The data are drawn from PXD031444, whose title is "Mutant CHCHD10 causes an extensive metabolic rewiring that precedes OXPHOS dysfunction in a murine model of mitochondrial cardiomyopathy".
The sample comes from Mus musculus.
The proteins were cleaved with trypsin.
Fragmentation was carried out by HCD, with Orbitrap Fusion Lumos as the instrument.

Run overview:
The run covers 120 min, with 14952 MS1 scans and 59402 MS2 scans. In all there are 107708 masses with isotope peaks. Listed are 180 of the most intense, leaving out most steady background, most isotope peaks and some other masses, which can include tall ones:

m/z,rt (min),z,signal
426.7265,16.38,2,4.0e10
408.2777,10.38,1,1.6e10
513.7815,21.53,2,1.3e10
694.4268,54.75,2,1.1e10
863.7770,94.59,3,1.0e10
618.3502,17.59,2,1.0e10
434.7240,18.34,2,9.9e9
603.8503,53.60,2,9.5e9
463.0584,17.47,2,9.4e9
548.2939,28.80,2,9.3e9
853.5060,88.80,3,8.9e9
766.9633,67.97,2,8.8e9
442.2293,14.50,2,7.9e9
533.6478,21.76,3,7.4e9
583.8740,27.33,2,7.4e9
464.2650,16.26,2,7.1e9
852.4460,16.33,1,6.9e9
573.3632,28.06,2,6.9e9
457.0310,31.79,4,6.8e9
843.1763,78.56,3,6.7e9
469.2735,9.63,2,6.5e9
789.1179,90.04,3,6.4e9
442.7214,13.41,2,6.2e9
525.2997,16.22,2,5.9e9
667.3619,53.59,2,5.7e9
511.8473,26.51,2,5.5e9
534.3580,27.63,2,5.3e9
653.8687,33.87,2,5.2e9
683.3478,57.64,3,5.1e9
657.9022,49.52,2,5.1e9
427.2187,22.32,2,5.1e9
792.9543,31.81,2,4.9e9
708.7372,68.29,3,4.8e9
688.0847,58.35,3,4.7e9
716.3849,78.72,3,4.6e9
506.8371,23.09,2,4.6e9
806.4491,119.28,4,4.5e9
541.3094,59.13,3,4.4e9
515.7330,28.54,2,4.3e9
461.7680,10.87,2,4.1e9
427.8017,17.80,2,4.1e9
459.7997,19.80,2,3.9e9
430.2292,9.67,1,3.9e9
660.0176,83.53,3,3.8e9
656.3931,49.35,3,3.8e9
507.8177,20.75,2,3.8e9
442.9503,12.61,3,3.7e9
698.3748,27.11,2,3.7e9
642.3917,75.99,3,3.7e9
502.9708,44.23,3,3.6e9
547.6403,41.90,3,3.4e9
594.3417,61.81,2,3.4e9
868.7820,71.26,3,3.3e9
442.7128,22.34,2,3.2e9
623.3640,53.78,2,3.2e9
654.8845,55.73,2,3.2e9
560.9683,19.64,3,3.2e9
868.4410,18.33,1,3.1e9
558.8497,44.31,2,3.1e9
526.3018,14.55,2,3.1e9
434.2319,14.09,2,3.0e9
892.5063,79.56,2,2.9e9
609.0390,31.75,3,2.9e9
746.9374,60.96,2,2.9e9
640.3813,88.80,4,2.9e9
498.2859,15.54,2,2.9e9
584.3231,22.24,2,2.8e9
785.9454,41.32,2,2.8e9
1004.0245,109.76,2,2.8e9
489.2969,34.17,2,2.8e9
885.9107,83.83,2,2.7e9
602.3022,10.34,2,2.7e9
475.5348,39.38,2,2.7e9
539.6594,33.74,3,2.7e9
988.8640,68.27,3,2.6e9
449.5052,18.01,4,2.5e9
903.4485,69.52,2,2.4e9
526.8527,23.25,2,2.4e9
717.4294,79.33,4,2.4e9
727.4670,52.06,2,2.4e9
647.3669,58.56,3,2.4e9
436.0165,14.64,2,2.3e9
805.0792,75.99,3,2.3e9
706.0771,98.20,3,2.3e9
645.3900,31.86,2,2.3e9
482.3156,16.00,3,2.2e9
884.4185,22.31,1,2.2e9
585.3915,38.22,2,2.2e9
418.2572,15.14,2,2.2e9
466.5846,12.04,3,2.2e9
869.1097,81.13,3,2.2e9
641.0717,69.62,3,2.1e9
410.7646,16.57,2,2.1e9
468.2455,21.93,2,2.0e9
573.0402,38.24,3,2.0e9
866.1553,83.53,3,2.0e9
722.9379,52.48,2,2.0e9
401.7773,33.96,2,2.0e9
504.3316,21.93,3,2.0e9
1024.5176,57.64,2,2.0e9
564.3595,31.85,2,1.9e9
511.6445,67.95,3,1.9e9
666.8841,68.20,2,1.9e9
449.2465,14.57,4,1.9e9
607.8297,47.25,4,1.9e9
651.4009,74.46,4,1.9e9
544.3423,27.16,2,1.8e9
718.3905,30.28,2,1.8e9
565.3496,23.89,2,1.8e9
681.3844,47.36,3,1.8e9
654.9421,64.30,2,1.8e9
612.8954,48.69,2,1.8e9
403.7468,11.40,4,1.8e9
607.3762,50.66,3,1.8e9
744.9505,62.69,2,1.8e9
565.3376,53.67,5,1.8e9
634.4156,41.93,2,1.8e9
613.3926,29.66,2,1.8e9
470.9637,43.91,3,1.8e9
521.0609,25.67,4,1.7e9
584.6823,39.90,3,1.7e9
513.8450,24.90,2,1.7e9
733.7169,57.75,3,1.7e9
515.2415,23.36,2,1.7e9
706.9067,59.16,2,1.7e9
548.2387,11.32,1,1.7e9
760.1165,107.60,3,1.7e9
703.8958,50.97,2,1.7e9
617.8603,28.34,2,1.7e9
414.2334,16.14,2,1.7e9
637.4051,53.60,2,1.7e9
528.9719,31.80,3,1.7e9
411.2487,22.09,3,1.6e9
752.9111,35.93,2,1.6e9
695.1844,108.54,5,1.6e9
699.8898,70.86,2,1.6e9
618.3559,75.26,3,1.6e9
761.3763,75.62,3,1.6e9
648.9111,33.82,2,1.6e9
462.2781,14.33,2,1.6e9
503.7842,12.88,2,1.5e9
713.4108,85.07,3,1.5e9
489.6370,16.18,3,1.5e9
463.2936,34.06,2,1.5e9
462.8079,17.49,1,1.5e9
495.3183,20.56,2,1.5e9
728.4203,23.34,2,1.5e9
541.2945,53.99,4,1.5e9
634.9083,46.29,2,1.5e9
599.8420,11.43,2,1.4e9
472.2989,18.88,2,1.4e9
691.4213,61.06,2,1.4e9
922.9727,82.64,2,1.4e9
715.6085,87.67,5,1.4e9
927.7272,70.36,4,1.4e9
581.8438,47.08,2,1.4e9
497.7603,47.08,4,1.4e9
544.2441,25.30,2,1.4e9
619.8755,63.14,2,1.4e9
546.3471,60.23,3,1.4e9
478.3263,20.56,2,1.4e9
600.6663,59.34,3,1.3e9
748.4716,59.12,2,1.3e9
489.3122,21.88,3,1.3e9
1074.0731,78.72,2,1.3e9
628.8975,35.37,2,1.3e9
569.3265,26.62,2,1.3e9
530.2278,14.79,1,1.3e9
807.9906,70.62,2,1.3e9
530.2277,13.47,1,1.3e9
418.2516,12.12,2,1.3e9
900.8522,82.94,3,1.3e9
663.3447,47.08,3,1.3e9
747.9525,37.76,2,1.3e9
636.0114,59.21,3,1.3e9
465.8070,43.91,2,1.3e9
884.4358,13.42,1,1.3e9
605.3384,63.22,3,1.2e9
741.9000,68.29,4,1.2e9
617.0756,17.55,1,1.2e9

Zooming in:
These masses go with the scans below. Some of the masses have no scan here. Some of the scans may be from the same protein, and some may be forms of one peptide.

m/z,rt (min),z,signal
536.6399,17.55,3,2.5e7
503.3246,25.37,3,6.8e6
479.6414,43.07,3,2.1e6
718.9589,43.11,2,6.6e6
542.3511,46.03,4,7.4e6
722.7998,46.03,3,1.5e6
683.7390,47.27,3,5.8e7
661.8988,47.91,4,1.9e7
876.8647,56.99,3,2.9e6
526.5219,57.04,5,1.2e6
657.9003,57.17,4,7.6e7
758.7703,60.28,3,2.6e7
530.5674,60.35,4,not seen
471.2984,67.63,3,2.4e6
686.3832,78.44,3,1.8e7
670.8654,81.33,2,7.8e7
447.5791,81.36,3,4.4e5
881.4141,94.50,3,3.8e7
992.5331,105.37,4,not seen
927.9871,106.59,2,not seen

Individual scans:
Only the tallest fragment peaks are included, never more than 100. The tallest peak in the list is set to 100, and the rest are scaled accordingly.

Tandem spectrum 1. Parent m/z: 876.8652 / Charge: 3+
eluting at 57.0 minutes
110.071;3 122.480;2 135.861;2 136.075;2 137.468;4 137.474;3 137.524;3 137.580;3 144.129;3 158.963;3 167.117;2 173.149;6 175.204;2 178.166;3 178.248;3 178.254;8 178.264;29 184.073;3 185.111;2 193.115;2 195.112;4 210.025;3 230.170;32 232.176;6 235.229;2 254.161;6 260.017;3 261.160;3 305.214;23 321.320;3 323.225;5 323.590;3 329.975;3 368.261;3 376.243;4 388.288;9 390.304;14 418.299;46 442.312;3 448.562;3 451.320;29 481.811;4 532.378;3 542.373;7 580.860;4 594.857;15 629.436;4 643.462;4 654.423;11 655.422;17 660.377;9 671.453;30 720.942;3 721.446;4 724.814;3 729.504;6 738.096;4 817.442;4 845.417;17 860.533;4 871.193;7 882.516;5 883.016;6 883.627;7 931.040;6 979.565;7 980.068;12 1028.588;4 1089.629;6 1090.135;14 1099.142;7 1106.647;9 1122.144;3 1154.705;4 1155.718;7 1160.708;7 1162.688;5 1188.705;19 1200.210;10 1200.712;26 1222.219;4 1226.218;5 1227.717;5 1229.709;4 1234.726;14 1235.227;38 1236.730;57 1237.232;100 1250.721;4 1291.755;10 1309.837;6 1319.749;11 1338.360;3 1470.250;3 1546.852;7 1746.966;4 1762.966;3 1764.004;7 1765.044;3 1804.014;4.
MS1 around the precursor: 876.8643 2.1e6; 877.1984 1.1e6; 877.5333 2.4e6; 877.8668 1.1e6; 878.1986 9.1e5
Peak identities: 305.214 = tag ion, 376.243 = b4-NH3++, 390.304 = a1, 418.299 = b1, 442.312 = y2++, 451.320 = y1, 481.811 = b6++, 542.373 = y4++, 594.857 = b8++, 643.462 = a3, 654.423 = b3-NH3, 655.422 = y6++, 660.377 = b9++, 671.453 = b3, 720.942 = y7++, 721.446 = y7++ 13C, 871.193 = p-NH3+++, 882.516 = y10++, 883.016 = y10++ 13C, 883.627 = y2, 931.040 = y11++, 979.565 = y12++, 980.068 = y12++ 13C, 1089.629 = b14++, 1090.135 = b14++ 13C, 1160.708 = a8, 1188.705 = b8, 1291.755 = a9, 1309.837 = y6, 1319.749 = b9
Peptide call: (tmtpro)-LPRPPPPEMPESLK(tmtpro)K(tmtpro)
How sure: 99%
Other contenders: none
Source protein: Solute carrier family 25 member 3 (Slc25a3, Q8VEM8)

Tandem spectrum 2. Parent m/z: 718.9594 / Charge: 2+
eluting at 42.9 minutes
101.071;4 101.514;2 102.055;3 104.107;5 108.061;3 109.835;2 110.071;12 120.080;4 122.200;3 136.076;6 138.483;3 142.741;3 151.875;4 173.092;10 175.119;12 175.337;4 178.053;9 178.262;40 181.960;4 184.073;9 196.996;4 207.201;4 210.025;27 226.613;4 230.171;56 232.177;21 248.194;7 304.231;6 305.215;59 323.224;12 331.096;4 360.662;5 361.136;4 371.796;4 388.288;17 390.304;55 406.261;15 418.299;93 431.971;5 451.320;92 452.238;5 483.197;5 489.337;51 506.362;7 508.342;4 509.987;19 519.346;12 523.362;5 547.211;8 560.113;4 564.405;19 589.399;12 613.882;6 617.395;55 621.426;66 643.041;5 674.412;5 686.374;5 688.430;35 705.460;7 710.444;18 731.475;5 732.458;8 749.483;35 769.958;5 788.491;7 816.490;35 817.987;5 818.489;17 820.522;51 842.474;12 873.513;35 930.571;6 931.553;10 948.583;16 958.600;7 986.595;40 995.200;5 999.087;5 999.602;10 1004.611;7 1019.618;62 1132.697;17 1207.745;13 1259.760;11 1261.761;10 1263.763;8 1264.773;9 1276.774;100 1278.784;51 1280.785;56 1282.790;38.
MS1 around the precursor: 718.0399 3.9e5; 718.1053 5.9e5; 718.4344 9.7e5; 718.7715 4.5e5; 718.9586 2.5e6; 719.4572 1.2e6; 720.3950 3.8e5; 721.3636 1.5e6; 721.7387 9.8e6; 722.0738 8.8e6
Peak identities: 101.071 = imm Q, 305.215 = tag ion, 390.304 = a1, 418.299 = b1, 451.320 = y1, 489.337 = b2, 564.405 = y2, 589.399 = a3, 617.395 = b3, 621.426 = y3, 688.430 = b4, 710.444 = p-NH3++, 731.475 = y4-H2O, 732.458 = y4-NH3, 749.483 = y4, 788.491 = a5, 816.490 = b5, 820.522 = y5, 873.513 = b6, 931.553 = y6-NH3, 948.583 = y6, 958.600 = a7, 986.595 = b7, 1019.618 = y7
Peptide call: (tmtpro)-IAQAQGLK(tmtpro)
How sure: 99%
Other contenders: none
Source protein: Adenosine 5'-monophosphoramidase HINT2 (Hint2, Q9D0S9)

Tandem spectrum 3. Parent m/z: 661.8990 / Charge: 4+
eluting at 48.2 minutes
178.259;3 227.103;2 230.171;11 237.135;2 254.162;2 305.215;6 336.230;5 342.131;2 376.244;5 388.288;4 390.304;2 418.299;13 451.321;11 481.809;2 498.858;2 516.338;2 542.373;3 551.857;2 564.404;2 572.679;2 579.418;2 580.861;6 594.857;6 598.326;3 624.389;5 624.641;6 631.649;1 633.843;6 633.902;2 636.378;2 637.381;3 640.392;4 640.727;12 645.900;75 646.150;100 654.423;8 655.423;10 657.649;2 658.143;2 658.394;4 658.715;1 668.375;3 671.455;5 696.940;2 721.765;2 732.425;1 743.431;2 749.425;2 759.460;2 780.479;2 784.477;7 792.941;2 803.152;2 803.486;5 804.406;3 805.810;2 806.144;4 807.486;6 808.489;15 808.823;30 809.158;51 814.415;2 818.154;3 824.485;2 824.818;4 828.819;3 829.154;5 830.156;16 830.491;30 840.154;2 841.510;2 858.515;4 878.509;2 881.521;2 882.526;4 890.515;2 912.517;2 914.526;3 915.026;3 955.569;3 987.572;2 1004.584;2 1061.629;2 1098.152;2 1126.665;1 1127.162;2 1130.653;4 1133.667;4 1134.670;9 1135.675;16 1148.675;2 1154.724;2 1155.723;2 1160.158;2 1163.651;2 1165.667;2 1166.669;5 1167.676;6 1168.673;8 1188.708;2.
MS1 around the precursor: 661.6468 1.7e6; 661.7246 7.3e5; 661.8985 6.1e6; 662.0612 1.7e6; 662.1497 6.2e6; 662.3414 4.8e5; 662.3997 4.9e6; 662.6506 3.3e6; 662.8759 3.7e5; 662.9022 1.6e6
Against scan 1, the neutral mass is about 15.99 Da heavier. Recurring here: scan 1's b1, b3, b6++, b8, b8++, y1, y4++ and y6++. Moved by the same mass, divided by the ion's charge: scan 1's b9++ to 668.375, y10++ to 890.515, y12++ to 987.572.
Peak identities: 305.215 = tag ion, 336.230 = b3++, 376.244 = b4-NH3++, 390.304 = a1, 418.299 = b1, 451.321 = y1, 481.809 = b6++, 498.858 = y3++, 542.373 = y4++, 594.857 = b8++, 645.900 = p-CH4SO++++, 646.150 = p-CH4SO++++ 13C, 654.423 = b3-NH3, 655.423 = y6++, 658.715 = y12+++, 668.375 = b9++, 671.455 = b3, 858.515 = y10-CH4SO++, 890.515 = y10++, 955.569 = y12-CH4SO++, 987.572 = y12++, 1188.708 = b8
Peptide call: (tmtpro)-LPRPPPPEM(ox)PESLK(tmtpro)K(tmtpro)
How sure: 90%
Other contenders: none
Source protein: Solute carrier family 25 member 3 (Slc25a3, Q8VEM8)

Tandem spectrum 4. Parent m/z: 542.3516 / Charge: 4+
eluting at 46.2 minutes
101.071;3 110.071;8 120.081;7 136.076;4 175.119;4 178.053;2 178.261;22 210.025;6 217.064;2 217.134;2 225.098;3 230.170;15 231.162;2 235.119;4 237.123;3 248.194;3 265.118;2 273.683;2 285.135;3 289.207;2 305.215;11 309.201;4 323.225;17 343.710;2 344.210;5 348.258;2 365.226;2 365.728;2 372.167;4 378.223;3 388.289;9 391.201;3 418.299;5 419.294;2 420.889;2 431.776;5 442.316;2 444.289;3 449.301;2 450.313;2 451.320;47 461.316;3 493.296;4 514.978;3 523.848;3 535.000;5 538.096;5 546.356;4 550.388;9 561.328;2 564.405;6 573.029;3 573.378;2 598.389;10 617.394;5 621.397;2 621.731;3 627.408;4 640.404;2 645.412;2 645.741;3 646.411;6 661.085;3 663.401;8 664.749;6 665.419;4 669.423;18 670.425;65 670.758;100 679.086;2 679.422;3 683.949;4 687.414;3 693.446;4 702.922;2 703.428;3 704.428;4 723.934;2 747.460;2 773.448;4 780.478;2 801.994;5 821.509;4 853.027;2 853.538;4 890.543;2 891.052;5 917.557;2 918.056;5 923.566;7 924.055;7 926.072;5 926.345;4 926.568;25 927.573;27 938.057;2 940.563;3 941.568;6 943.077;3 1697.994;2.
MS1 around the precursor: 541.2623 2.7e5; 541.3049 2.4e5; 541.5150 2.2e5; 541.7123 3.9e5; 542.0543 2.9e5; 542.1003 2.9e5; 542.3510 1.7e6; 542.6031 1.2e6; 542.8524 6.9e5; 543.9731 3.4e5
Peak identities: 101.071 = imm Q, 231.162 = b1++, 305.215 = tag ion, 344.210 = b3++, 449.301 = b6+++, 451.320 = y1, 461.316 = b1, 535.000 = b8+++, 538.096 = p-NH3++++, 564.405 = y2, 627.408 = y5++, 683.949 = y6++, 687.414 = b3, 693.446 = y3, 801.994 = b8++, 821.509 = y4, 853.538 = y9++
Peptide call: (tmtpro)-RPEILK(tmtpro)QEIK(tmtpro)
How sure: 99%
Other contenders: none
Source protein: AP-2 complex subunit beta (Ap2b1, Q9DBG3)

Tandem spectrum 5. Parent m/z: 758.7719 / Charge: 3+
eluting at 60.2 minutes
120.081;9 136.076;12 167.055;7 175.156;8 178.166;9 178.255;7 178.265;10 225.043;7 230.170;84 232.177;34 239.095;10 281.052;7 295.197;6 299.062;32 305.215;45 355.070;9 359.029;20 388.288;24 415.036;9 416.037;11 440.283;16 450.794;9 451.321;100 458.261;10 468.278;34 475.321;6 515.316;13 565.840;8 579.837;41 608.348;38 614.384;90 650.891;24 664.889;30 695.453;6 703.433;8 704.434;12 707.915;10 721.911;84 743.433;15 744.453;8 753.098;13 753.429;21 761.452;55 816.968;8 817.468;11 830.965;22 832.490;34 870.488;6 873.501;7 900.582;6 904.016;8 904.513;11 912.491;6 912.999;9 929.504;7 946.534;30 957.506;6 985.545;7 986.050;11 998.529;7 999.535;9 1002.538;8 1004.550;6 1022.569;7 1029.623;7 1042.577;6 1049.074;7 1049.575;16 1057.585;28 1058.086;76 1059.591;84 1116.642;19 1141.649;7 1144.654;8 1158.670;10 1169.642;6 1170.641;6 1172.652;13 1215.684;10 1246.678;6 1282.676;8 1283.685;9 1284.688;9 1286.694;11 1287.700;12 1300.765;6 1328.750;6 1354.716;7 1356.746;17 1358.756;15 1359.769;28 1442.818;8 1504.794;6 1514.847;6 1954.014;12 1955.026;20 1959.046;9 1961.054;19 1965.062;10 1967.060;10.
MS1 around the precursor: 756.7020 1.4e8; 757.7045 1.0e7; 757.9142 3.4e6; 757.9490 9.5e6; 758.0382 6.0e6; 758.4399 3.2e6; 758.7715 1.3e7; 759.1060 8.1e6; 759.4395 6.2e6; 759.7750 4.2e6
Peak identities: 120.081 = imm F, 136.076 = imm Y, 305.215 = tag ion, 440.283 = a1, 450.794 = b2++, 451.321 = y1, 468.278 = b1, 515.316 = b3++, 579.837 = b4++, 608.348 = b5++, 614.384 = y2, 664.889 = b6++, 721.911 = b7++, 753.098 = p-NH3+++, 753.429 = p-NH3+++ 13C, 761.452 = y3, 830.965 = b9++, 832.490 = y4, 900.582 = b2, 904.016 = y10++, 904.513 = y10++ 13C, 912.491 = b10++, 912.999 = b10++ 13C, 929.504 = y5-NH3, 946.534 = y5, 1029.623 = b3, 1116.642 = y7, 1141.649 = b4-NH3, 1158.670 = b4, 1215.684 = b5, 1442.818 = b7
Peptide call: (tmtpro)-YK(tmtpro)EEGLNAFYK(tmtpro)
How sure: 99%
Other contenders: none
Source protein: Solute carrier family 25 member 3 (Slc25a3, Q8VEM8)

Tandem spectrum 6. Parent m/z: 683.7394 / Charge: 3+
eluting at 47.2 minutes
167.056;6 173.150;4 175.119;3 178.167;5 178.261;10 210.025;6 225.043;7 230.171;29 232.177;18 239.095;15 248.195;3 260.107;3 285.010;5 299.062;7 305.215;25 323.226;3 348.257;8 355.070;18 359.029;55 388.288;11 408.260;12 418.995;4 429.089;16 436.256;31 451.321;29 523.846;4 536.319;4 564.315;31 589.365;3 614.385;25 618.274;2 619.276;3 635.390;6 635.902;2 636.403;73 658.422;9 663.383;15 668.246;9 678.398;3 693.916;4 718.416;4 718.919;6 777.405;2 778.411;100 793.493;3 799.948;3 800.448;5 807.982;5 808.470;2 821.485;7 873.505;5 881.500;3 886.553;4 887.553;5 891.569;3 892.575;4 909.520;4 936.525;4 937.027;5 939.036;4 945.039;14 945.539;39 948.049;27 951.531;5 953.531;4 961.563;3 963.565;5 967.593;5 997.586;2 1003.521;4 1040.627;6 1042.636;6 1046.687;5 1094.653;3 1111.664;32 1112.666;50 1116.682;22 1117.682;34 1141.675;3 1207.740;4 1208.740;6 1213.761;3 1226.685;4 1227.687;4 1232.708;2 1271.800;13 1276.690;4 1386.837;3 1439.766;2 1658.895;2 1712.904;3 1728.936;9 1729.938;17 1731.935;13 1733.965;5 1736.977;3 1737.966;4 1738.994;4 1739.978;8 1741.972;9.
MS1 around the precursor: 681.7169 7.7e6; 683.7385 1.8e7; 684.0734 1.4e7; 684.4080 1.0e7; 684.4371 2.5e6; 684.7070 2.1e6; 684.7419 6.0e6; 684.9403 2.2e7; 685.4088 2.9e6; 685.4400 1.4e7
Peak identities: 305.215 = tag ion, 408.260 = a1, 436.256 = b1, 451.321 = y1, 523.846 = y3++, 536.319 = a2, 564.315 = b2, 614.385 = y2, 635.390 = a3, 636.403 = y5++, 658.422 = internal PQK(tmtpro), 663.383 = b3, 693.916 = y6++, 718.416 = b7++, 718.919 = b7++ 13C, 778.411 = b4, 799.948 = b8++, 800.448 = b8++ 13C, 821.485 = internal PQK(tmtpro)Y, 1003.521 = b6, 1046.687 = y3, 1271.800 = y5, 1386.837 = y6
Peptide call: (tmtpro)-MQVDPQK(tmtpro)YK(tmtpro)
How sure: 99%
Other contenders: none
Source protein: Solute carrier family 25 member 3 (Slc25a3, Q8VEM8)

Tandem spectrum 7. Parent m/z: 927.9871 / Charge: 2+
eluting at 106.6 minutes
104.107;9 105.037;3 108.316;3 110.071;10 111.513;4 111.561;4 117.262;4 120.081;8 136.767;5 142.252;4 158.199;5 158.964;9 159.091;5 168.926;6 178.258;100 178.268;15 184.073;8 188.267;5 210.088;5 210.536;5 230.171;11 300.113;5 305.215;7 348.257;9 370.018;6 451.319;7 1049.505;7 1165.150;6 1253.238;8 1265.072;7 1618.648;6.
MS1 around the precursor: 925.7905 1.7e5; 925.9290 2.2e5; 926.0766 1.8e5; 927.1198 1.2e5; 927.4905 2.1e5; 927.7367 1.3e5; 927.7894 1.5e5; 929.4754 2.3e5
Peak identities: none
Peptide call: none found

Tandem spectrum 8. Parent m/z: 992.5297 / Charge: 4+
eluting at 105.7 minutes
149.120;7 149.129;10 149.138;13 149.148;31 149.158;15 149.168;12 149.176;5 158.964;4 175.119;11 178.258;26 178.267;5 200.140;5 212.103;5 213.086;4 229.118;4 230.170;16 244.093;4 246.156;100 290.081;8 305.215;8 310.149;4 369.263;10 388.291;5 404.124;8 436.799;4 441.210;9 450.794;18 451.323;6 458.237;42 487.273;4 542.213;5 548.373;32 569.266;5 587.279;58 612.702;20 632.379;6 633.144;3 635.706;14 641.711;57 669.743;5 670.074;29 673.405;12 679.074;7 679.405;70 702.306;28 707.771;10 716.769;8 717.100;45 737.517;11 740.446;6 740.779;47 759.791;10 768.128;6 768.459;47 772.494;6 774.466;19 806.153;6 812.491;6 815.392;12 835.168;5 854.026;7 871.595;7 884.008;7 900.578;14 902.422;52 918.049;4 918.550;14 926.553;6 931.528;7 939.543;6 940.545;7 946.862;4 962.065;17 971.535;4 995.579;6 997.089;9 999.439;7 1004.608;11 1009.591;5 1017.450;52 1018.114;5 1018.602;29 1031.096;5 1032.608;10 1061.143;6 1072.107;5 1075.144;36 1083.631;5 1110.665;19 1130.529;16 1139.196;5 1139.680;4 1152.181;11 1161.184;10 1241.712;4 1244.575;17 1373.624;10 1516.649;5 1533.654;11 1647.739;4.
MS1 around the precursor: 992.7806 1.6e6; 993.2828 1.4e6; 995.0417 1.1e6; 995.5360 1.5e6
Peak identities: 175.119 = y1, 212.103 = internal PN, 213.086 = internal PD, 229.118 = internal LD, 244.093 = internal EN, 246.156 = y2, 290.081 = internal C(cam)E, 305.215 = tag ion, 369.263 = b1++, 404.124 = internal C(cam)EN, 441.210 = y4-NH3, 450.794 = b2++, 458.237 = y4, 569.266 = y5-H2O, 587.279 = y5, 612.702 = b7+++, 641.711 = b8+++, 679.405 = b9+++, 702.306 = y6, 717.100 = b10+++, 737.517 = b1, 740.779 = b11+++, 772.494 = b5++, 774.466 = b12+++, 815.392 = y7, 854.026 = b6++, 900.578 = b2, 902.422 = y8, 918.550 = b7++, 962.065 = b8++, 999.439 = y9-H2O, 1009.591 = b9-H2O++, 1017.450 = y9, 1018.602 = b9++, 1075.144 = b10++, 1110.665 = b11++, 1130.529 = y10, 1152.181 = b12-H2O++, 1161.184 = b12++, 1244.575 = y11, 1373.624 = y12, 1533.654 = y13
Peptide call: (tmtpro)-K(tmtpro)YPNK(tmtpro)YESIIATLC(cam)ENLDSLDEPDAR
How sure: 99%
Other contenders: none
Source protein: AP-2 complex subunit beta (Ap2b1, Q9DBG3)

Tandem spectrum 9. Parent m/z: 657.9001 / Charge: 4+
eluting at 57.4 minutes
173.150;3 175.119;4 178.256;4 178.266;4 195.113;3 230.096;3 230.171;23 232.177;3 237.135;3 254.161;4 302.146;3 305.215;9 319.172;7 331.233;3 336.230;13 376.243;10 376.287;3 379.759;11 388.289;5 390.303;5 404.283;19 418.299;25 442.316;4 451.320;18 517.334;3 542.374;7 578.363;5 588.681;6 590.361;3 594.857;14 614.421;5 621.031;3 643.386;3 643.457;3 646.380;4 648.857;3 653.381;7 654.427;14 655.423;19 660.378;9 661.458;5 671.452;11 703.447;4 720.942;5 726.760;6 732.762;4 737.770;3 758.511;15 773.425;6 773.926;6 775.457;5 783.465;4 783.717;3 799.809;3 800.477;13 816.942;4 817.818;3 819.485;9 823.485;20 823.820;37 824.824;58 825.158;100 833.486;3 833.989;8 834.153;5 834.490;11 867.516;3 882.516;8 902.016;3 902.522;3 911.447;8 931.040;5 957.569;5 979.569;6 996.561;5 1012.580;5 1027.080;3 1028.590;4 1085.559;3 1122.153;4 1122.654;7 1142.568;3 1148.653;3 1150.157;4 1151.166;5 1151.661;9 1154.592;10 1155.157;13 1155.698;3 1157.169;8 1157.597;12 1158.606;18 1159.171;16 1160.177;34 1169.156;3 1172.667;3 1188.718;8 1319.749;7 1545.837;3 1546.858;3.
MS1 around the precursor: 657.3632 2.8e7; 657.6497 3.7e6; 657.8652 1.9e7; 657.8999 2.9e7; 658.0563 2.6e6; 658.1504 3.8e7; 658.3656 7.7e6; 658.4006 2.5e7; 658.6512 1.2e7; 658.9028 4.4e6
The same neutral mass as scan 1, in a different charge state and at about the same time. Recurring here: scan 1's y1, y2++, y4++, y6++, y7++, y10++, y11++ and y12++.
Peak identities: 305.215 = tag ion, 336.230 = b3++, 376.243 = b4-NH3++, 390.303 = a1, 418.299 = b1, 442.316 = y2++, 451.320 = y1, 542.374 = y4++, 588.681 = y10+++, 594.857 = b8++, 621.031 = y11+++, 643.457 = a3, 653.381 = y12+++, 654.427 = b3-NH3, 655.423 = y6++, 660.378 = b9++, 671.452 = b3, 720.942 = y7++, 726.760 = b14+++, 737.770 = y14+++, 773.425 = b11++, 773.926 = b11++ 13C, 816.942 = b12++, 833.989 = y9++, 834.490 = y9++ 13C, 882.516 = y10++, 931.040 = y11++, 979.569 = y12++, 1188.718 = b8, 1319.749 = b9, 1545.837 = b11
Peptide call: (tmtpro)-LPRPPPPEMPESLK(tmtpro)K(tmtpro)
How sure: 99%
Other contenders: none
Source protein: Solute carrier family 25 member 3 (Slc25a3, Q8VEM8)

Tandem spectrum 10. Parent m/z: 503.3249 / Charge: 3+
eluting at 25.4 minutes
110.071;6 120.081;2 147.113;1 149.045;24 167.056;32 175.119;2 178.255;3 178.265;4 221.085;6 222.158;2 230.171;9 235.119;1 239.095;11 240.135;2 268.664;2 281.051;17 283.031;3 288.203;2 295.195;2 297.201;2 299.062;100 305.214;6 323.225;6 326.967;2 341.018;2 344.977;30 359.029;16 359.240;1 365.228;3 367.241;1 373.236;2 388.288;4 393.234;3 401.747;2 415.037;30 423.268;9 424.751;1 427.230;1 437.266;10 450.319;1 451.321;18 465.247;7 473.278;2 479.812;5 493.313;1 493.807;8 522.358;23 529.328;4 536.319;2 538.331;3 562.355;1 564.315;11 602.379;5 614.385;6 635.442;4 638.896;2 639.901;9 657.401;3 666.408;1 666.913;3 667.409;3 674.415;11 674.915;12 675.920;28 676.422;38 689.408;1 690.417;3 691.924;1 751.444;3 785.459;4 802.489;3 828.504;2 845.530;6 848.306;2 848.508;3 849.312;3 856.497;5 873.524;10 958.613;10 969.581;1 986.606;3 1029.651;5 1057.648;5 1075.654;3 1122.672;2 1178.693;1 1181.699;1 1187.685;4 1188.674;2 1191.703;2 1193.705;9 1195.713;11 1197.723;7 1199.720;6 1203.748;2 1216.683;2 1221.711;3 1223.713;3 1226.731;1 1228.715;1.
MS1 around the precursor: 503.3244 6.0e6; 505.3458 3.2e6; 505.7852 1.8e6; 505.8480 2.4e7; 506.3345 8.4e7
Peak identities: 305.214 = tag ion, 373.236 = b5++, 393.234 = b6-NH3++, 401.747 = b6++, 437.266 = b7++, 451.321 = y1, 493.807 = b8++, 522.358 = y2, 529.328 = b9++, 635.442 = y3, 657.401 = b4-NH3, 785.459 = b6-NH3, 802.489 = b6, 845.530 = a7, 856.497 = b7-NH3, 873.524 = b7, 958.613 = a8, 969.581 = b8-NH3, 986.606 = b8, 1029.651 = a9, 1057.648 = b9
Peptide call: (tmtpro)-RGVGAGAIAK(tmtpro)
How sure: 99%
Other contenders: none
Source protein: Vacuolar-sorting protein SNF8 (Snf8, Q9CZ28)

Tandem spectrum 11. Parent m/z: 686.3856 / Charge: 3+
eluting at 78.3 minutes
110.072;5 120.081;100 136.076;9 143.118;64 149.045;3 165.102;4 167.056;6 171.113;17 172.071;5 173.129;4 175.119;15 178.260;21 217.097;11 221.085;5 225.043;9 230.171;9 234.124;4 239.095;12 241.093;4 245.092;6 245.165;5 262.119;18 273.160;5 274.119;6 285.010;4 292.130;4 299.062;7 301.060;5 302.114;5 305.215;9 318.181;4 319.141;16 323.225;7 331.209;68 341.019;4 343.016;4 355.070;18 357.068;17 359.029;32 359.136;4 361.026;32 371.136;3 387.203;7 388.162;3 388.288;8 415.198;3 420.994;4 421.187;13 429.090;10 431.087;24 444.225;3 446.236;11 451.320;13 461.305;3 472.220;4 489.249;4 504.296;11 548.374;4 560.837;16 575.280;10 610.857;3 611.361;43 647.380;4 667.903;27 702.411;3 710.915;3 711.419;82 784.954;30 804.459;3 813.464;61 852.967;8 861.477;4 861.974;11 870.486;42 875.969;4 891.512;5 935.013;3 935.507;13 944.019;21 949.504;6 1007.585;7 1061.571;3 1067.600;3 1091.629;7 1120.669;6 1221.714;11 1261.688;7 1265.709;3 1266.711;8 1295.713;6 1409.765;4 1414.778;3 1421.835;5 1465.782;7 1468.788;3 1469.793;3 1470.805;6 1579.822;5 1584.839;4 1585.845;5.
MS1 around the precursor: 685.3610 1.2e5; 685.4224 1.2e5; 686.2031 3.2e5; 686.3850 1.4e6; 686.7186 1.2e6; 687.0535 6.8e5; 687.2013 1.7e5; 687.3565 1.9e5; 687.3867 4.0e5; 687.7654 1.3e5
Peak identities: 120.081 = imm F, 143.118 = a2, 171.113 = b2, 172.071 = internal NG, 175.119 = y1, 234.124 = internal FN-CO, 262.119 = internal FN, 274.119 = internal GFS-H2O, 292.130 = internal GFS, 305.215 = tag ion, 318.181 = b3, 319.141 = internal FNG, 331.209 = y3, 415.198 = b4-NH3, 446.236 = y4, 472.220 = b5-NH3, 489.249 = b5, 504.296 = y6++, 560.837 = y7++, 575.280 = y5, 611.361 = y8++, 667.903 = y9++, 702.411 = y10-H2O++, 711.419 = y10++, 784.954 = y11++, 804.459 = y12-H2O++, 813.464 = y12++, 861.477 = y13-H2O++, 861.974 = y13-NH3++, 870.486 = y13++, 935.013 = y14-H2O++, 935.507 = y14-NH3++, 944.019 = y14++, 1007.585 = y6, 1120.669 = y7, 1221.714 = y8, 1421.835 = y10
Peptide call: GIFNGFSITLK(tmtpro)EDGVR
How sure: 99%
Other contenders: none
Source protein: Solute carrier family 25 member 3 (Slc25a3, Q8VEM8)

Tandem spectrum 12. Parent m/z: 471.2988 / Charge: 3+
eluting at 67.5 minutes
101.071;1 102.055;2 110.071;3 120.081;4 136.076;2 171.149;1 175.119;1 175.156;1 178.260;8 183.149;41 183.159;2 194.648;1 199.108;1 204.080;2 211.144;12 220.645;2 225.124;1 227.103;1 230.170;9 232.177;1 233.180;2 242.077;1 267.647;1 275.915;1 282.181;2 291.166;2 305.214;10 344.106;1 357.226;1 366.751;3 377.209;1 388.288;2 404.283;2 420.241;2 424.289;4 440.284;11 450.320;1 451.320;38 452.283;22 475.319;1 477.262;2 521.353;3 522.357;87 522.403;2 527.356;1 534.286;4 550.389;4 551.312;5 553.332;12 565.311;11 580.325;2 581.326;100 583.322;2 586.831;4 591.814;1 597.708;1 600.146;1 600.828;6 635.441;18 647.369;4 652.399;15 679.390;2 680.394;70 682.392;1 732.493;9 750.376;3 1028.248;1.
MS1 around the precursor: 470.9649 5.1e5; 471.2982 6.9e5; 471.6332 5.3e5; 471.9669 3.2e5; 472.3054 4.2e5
Peak identities: 102.055 = imm E, 120.081 = imm F, 183.149 = internal PI-CO, 211.144 = internal PI, 282.181 = internal PIA, 305.214 = tag ion, 366.751 = y4++, 424.289 = a1, 451.320 = y1, 452.283 = b1, 522.357 = y2, 553.332 = a2, 581.326 = b2, 635.441 = y3, 652.399 = a3, 680.394 = b3, 732.493 = y4
Peptide call: (tmtpro)-FEVPIAK(tmtpro)
How sure: 99%
Other contenders: none
Source protein: COMM domain-containing protein 5 (Commd5, Q8R395)

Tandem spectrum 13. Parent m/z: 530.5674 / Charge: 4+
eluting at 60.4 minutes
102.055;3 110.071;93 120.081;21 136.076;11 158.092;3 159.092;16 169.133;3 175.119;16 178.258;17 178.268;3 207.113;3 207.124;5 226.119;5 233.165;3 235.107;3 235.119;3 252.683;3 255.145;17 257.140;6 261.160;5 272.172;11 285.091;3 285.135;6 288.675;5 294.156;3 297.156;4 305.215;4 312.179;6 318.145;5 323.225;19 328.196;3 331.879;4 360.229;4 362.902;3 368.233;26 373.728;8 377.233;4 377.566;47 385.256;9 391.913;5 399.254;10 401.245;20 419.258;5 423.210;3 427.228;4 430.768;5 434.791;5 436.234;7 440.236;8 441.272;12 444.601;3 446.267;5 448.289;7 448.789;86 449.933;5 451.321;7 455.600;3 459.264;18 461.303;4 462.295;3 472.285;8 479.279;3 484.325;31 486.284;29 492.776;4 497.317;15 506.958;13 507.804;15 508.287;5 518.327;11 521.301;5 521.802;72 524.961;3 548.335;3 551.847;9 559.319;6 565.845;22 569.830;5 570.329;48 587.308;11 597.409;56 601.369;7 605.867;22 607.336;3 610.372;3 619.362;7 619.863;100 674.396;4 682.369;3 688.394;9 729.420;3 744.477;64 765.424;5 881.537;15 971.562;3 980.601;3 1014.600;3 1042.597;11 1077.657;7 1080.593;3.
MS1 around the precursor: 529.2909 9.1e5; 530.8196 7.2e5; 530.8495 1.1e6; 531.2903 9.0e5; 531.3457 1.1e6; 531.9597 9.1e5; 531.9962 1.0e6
Peak identities: 110.071 = imm H, 120.081 = imm F, 158.092 = y1-NH3, 175.119 = y1, 226.119 = internal PQ, 233.165 = internal FL-CO, 255.145 = y2-NH3, 257.140 = internal HF-CO, 261.160 = internal FL, 272.172 = y2, 285.135 = internal HF, 288.675 = b2++, 297.156 = internal APQ, 305.215 = tag ion, 360.229 = internal FLV, 368.233 = y3-NH3, 373.728 = b4++, 385.256 = y3, 441.272 = y7++, 459.264 = b10+++, 484.325 = y4, 486.284 = b6++, 508.287 = b11+++, 521.802 = b7++, 559.319 = b2-NH3, 570.329 = b8++, 597.409 = y5, 619.863 = b9++, 688.394 = b10++, 729.420 = b4-NH3, 744.477 = y6, 881.537 = y7, 971.562 = b6, 980.601 = y8, 1014.600 = a7, 1042.597 = b7, 1077.657 = y9
Peptide call: (tmtpro)-RDVAPQAPVHFLVIPR
How sure: 99%
Other contenders: none
Source protein: Adenosine 5'-monophosphoramidase HINT2 (Hint2, Q9D0S9)

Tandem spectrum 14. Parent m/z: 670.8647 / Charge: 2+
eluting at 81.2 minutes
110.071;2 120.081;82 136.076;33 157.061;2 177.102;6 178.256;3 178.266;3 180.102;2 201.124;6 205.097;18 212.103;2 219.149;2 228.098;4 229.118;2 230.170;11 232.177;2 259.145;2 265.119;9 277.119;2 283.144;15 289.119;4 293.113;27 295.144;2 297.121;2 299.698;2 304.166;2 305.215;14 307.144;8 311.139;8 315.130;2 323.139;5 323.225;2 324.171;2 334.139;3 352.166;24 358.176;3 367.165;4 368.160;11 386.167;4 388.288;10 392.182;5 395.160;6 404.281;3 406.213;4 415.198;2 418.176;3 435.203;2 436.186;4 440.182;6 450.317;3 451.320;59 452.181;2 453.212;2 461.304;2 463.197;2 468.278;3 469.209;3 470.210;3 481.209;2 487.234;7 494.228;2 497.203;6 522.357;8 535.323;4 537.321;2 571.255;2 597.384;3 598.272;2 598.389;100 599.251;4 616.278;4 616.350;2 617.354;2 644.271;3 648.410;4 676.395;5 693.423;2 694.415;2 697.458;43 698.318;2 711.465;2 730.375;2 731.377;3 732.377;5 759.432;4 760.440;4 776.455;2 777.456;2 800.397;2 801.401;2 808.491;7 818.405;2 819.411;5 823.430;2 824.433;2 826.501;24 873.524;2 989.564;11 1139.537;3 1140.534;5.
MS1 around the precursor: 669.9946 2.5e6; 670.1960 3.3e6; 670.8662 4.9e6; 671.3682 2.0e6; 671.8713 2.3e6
Peak identities: 120.081 = imm F, 136.076 = imm Y, 177.102 = a2, 201.124 = internal EV-CO, 205.097 = b2, 229.118 = internal EV, 265.119 = internal YE-CO, 283.144 = internal FY-CO, 293.113 = internal YE, 305.215 = tag ion, 311.139 = internal FY, 324.171 = a3, 352.166 = b3, 368.160 = internal GFY, 392.182 = internal YEV, 440.182 = internal FYE, 451.320 = y1, 497.203 = internal GFYE, 598.389 = y2, 616.278 = a5, 644.271 = b5, 697.458 = y3, 808.491 = y4-H2O, 826.501 = y4, 989.564 = y5
Peptide call: FGFYEVFK(tmtpro)
How sure: 99%
Other contenders: none
Source protein: Solute carrier family 25 member 3 (Slc25a3, Q8VEM8)

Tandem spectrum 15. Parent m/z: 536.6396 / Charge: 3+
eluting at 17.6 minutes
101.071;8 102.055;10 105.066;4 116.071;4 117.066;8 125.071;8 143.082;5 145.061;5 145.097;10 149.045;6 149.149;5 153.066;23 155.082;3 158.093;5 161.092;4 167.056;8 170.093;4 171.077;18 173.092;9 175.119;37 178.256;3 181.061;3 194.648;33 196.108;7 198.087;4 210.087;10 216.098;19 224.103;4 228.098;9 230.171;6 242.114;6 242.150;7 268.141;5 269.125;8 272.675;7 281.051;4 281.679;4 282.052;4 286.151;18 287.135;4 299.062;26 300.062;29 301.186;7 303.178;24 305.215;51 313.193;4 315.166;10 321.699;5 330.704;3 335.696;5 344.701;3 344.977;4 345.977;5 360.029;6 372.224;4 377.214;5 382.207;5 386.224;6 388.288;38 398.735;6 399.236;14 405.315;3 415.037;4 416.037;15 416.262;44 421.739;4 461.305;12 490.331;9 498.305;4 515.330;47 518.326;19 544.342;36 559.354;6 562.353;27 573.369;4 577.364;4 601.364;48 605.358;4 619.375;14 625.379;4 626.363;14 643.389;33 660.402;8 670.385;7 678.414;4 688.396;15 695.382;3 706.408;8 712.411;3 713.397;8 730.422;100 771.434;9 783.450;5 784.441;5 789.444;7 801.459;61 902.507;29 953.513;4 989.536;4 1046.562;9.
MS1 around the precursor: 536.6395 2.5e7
Peak identities: 101.071 = imm Q, 102.055 = a1, 117.066 = internal GS-CO, 145.061 = internal GS, 145.097 = internal TA-CO, 155.082 = internal TA-H2O, 158.093 = y1-NH3, 173.092 = internal TA, 175.119 = y1, 198.087 = internal SQ-H2O, 216.098 = internal SQ, 242.150 = internal LQ, 269.125 = internal ASQ-H2O, 272.675 = b2-H2O++, 281.679 = b2++, 286.151 = y2-NH3, 287.135 = internal ASQ, 301.186 = b3-H2O++, 303.178 = y2, 305.215 = tag ion, 315.166 = internal SQV, 344.701 = b4-H2O++, 399.236 = y3-NH3, 416.262 = y3, 490.331 = internal K(tmtpro)G, 498.305 = y4-NH3, 515.330 = y4, 544.342 = b2-H2O, 559.354 = internal K(tmtpro)GS-H2O, 562.353 = b2, 577.364 = internal K(tmtpro)GS, 601.364 = b3-H2O, 619.375 = b3, 626.363 = y5-NH3, 643.389 = y5, 678.414 = a4, 688.396 = b4-H2O, 706.408 = b4, 712.411 = y6-H2O, 713.397 = y6-NH3, 730.422 = y6, 783.450 = y7-H2O, 789.444 = b5-H2O, 801.459 = y7, 902.507 = y8, 989.536 = y9, 1046.562 = y10
Peptide call: EK(tmtpro)GSTASQVLQR
How sure: 99%
Other contenders: none
Source protein: Solute carrier family 25 member 3 (Slc25a3, Q8VEM8)

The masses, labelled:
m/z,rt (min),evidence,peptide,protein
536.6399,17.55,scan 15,EK(tmtpro)GSTASQVLQR,Slc25a3
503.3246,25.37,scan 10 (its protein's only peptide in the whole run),(tmtpro)-RGVGAGAIAK(tmtpro),Snf8 (rests on one peptide)
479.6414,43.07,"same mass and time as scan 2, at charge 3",(tmtpro)-IAQAQGLK(tmtpro),Hint2
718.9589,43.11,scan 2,(tmtpro)-IAQAQGLK(tmtpro),Hint2
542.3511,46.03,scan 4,(tmtpro)-RPEILK(tmtpro)QEIK(tmtpro),Ap2b1
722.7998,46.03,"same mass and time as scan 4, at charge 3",(tmtpro)-RPEILK(tmtpro)QEIK(tmtpro),Ap2b1
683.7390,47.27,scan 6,(tmtpro)-MQVDPQK(tmtpro)YK(tmtpro),Slc25a3
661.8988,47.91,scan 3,(tmtpro)-LPRPPPPEM(ox)PESLK(tmtpro)K(tmtpro),Slc25a3
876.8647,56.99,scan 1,(tmtpro)-LPRPPPPEMPESLK(tmtpro)K(tmtpro),Slc25a3
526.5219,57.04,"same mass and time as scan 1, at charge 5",(tmtpro)-LPRPPPPEMPESLK(tmtpro)K(tmtpro),Slc25a3
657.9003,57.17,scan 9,(tmtpro)-LPRPPPPEMPESLK(tmtpro)K(tmtpro),Slc25a3
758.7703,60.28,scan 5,(tmtpro)-YK(tmtpro)EEGLNAFYK(tmtpro),Slc25a3
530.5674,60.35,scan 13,(tmtpro)-RDVAPQAPVHFLVIPR,Hint2
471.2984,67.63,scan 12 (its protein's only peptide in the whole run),(tmtpro)-FEVPIAK(tmtpro),Commd5 (rests on one peptide)
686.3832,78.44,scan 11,GIFNGFSITLK(tmtpro)EDGVR,Slc25a3
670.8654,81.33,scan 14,FGFYEVFK(tmtpro),Slc25a3
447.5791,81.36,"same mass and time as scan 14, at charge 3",FGFYEVFK(tmtpro),Slc25a3
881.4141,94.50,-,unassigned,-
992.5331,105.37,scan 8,(tmtpro)-K(tmtpro)YPNK(tmtpro)YESIIATLC(cam)ENLDSLDEPDAR,Ap2b1
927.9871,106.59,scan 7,unassigned,-

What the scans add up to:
- Scans 1, 3, 5, 6, 9, 11, 14 and 15: 6 peptides of Solute carrier family 25 member 3 (Slc25a3, Q8VEM8). These scans cover residues 88-112, 133-140, 203-213, 289-300 and 337-351 of its 357 residues.
- Scans 2 and 13: 2 peptides of Adenosine 5'-monophosphoramidase HINT2 (Hint2, Q9D0S9). These scans cover residues 79-94 and 121-128 of its 163 residues.
- Scans 4 and 8: 2 peptides of AP-2 complex subunit beta (Ap2b1, Q9DBG3). These scans cover residues 313-322 and 420-445 of its 937 residues.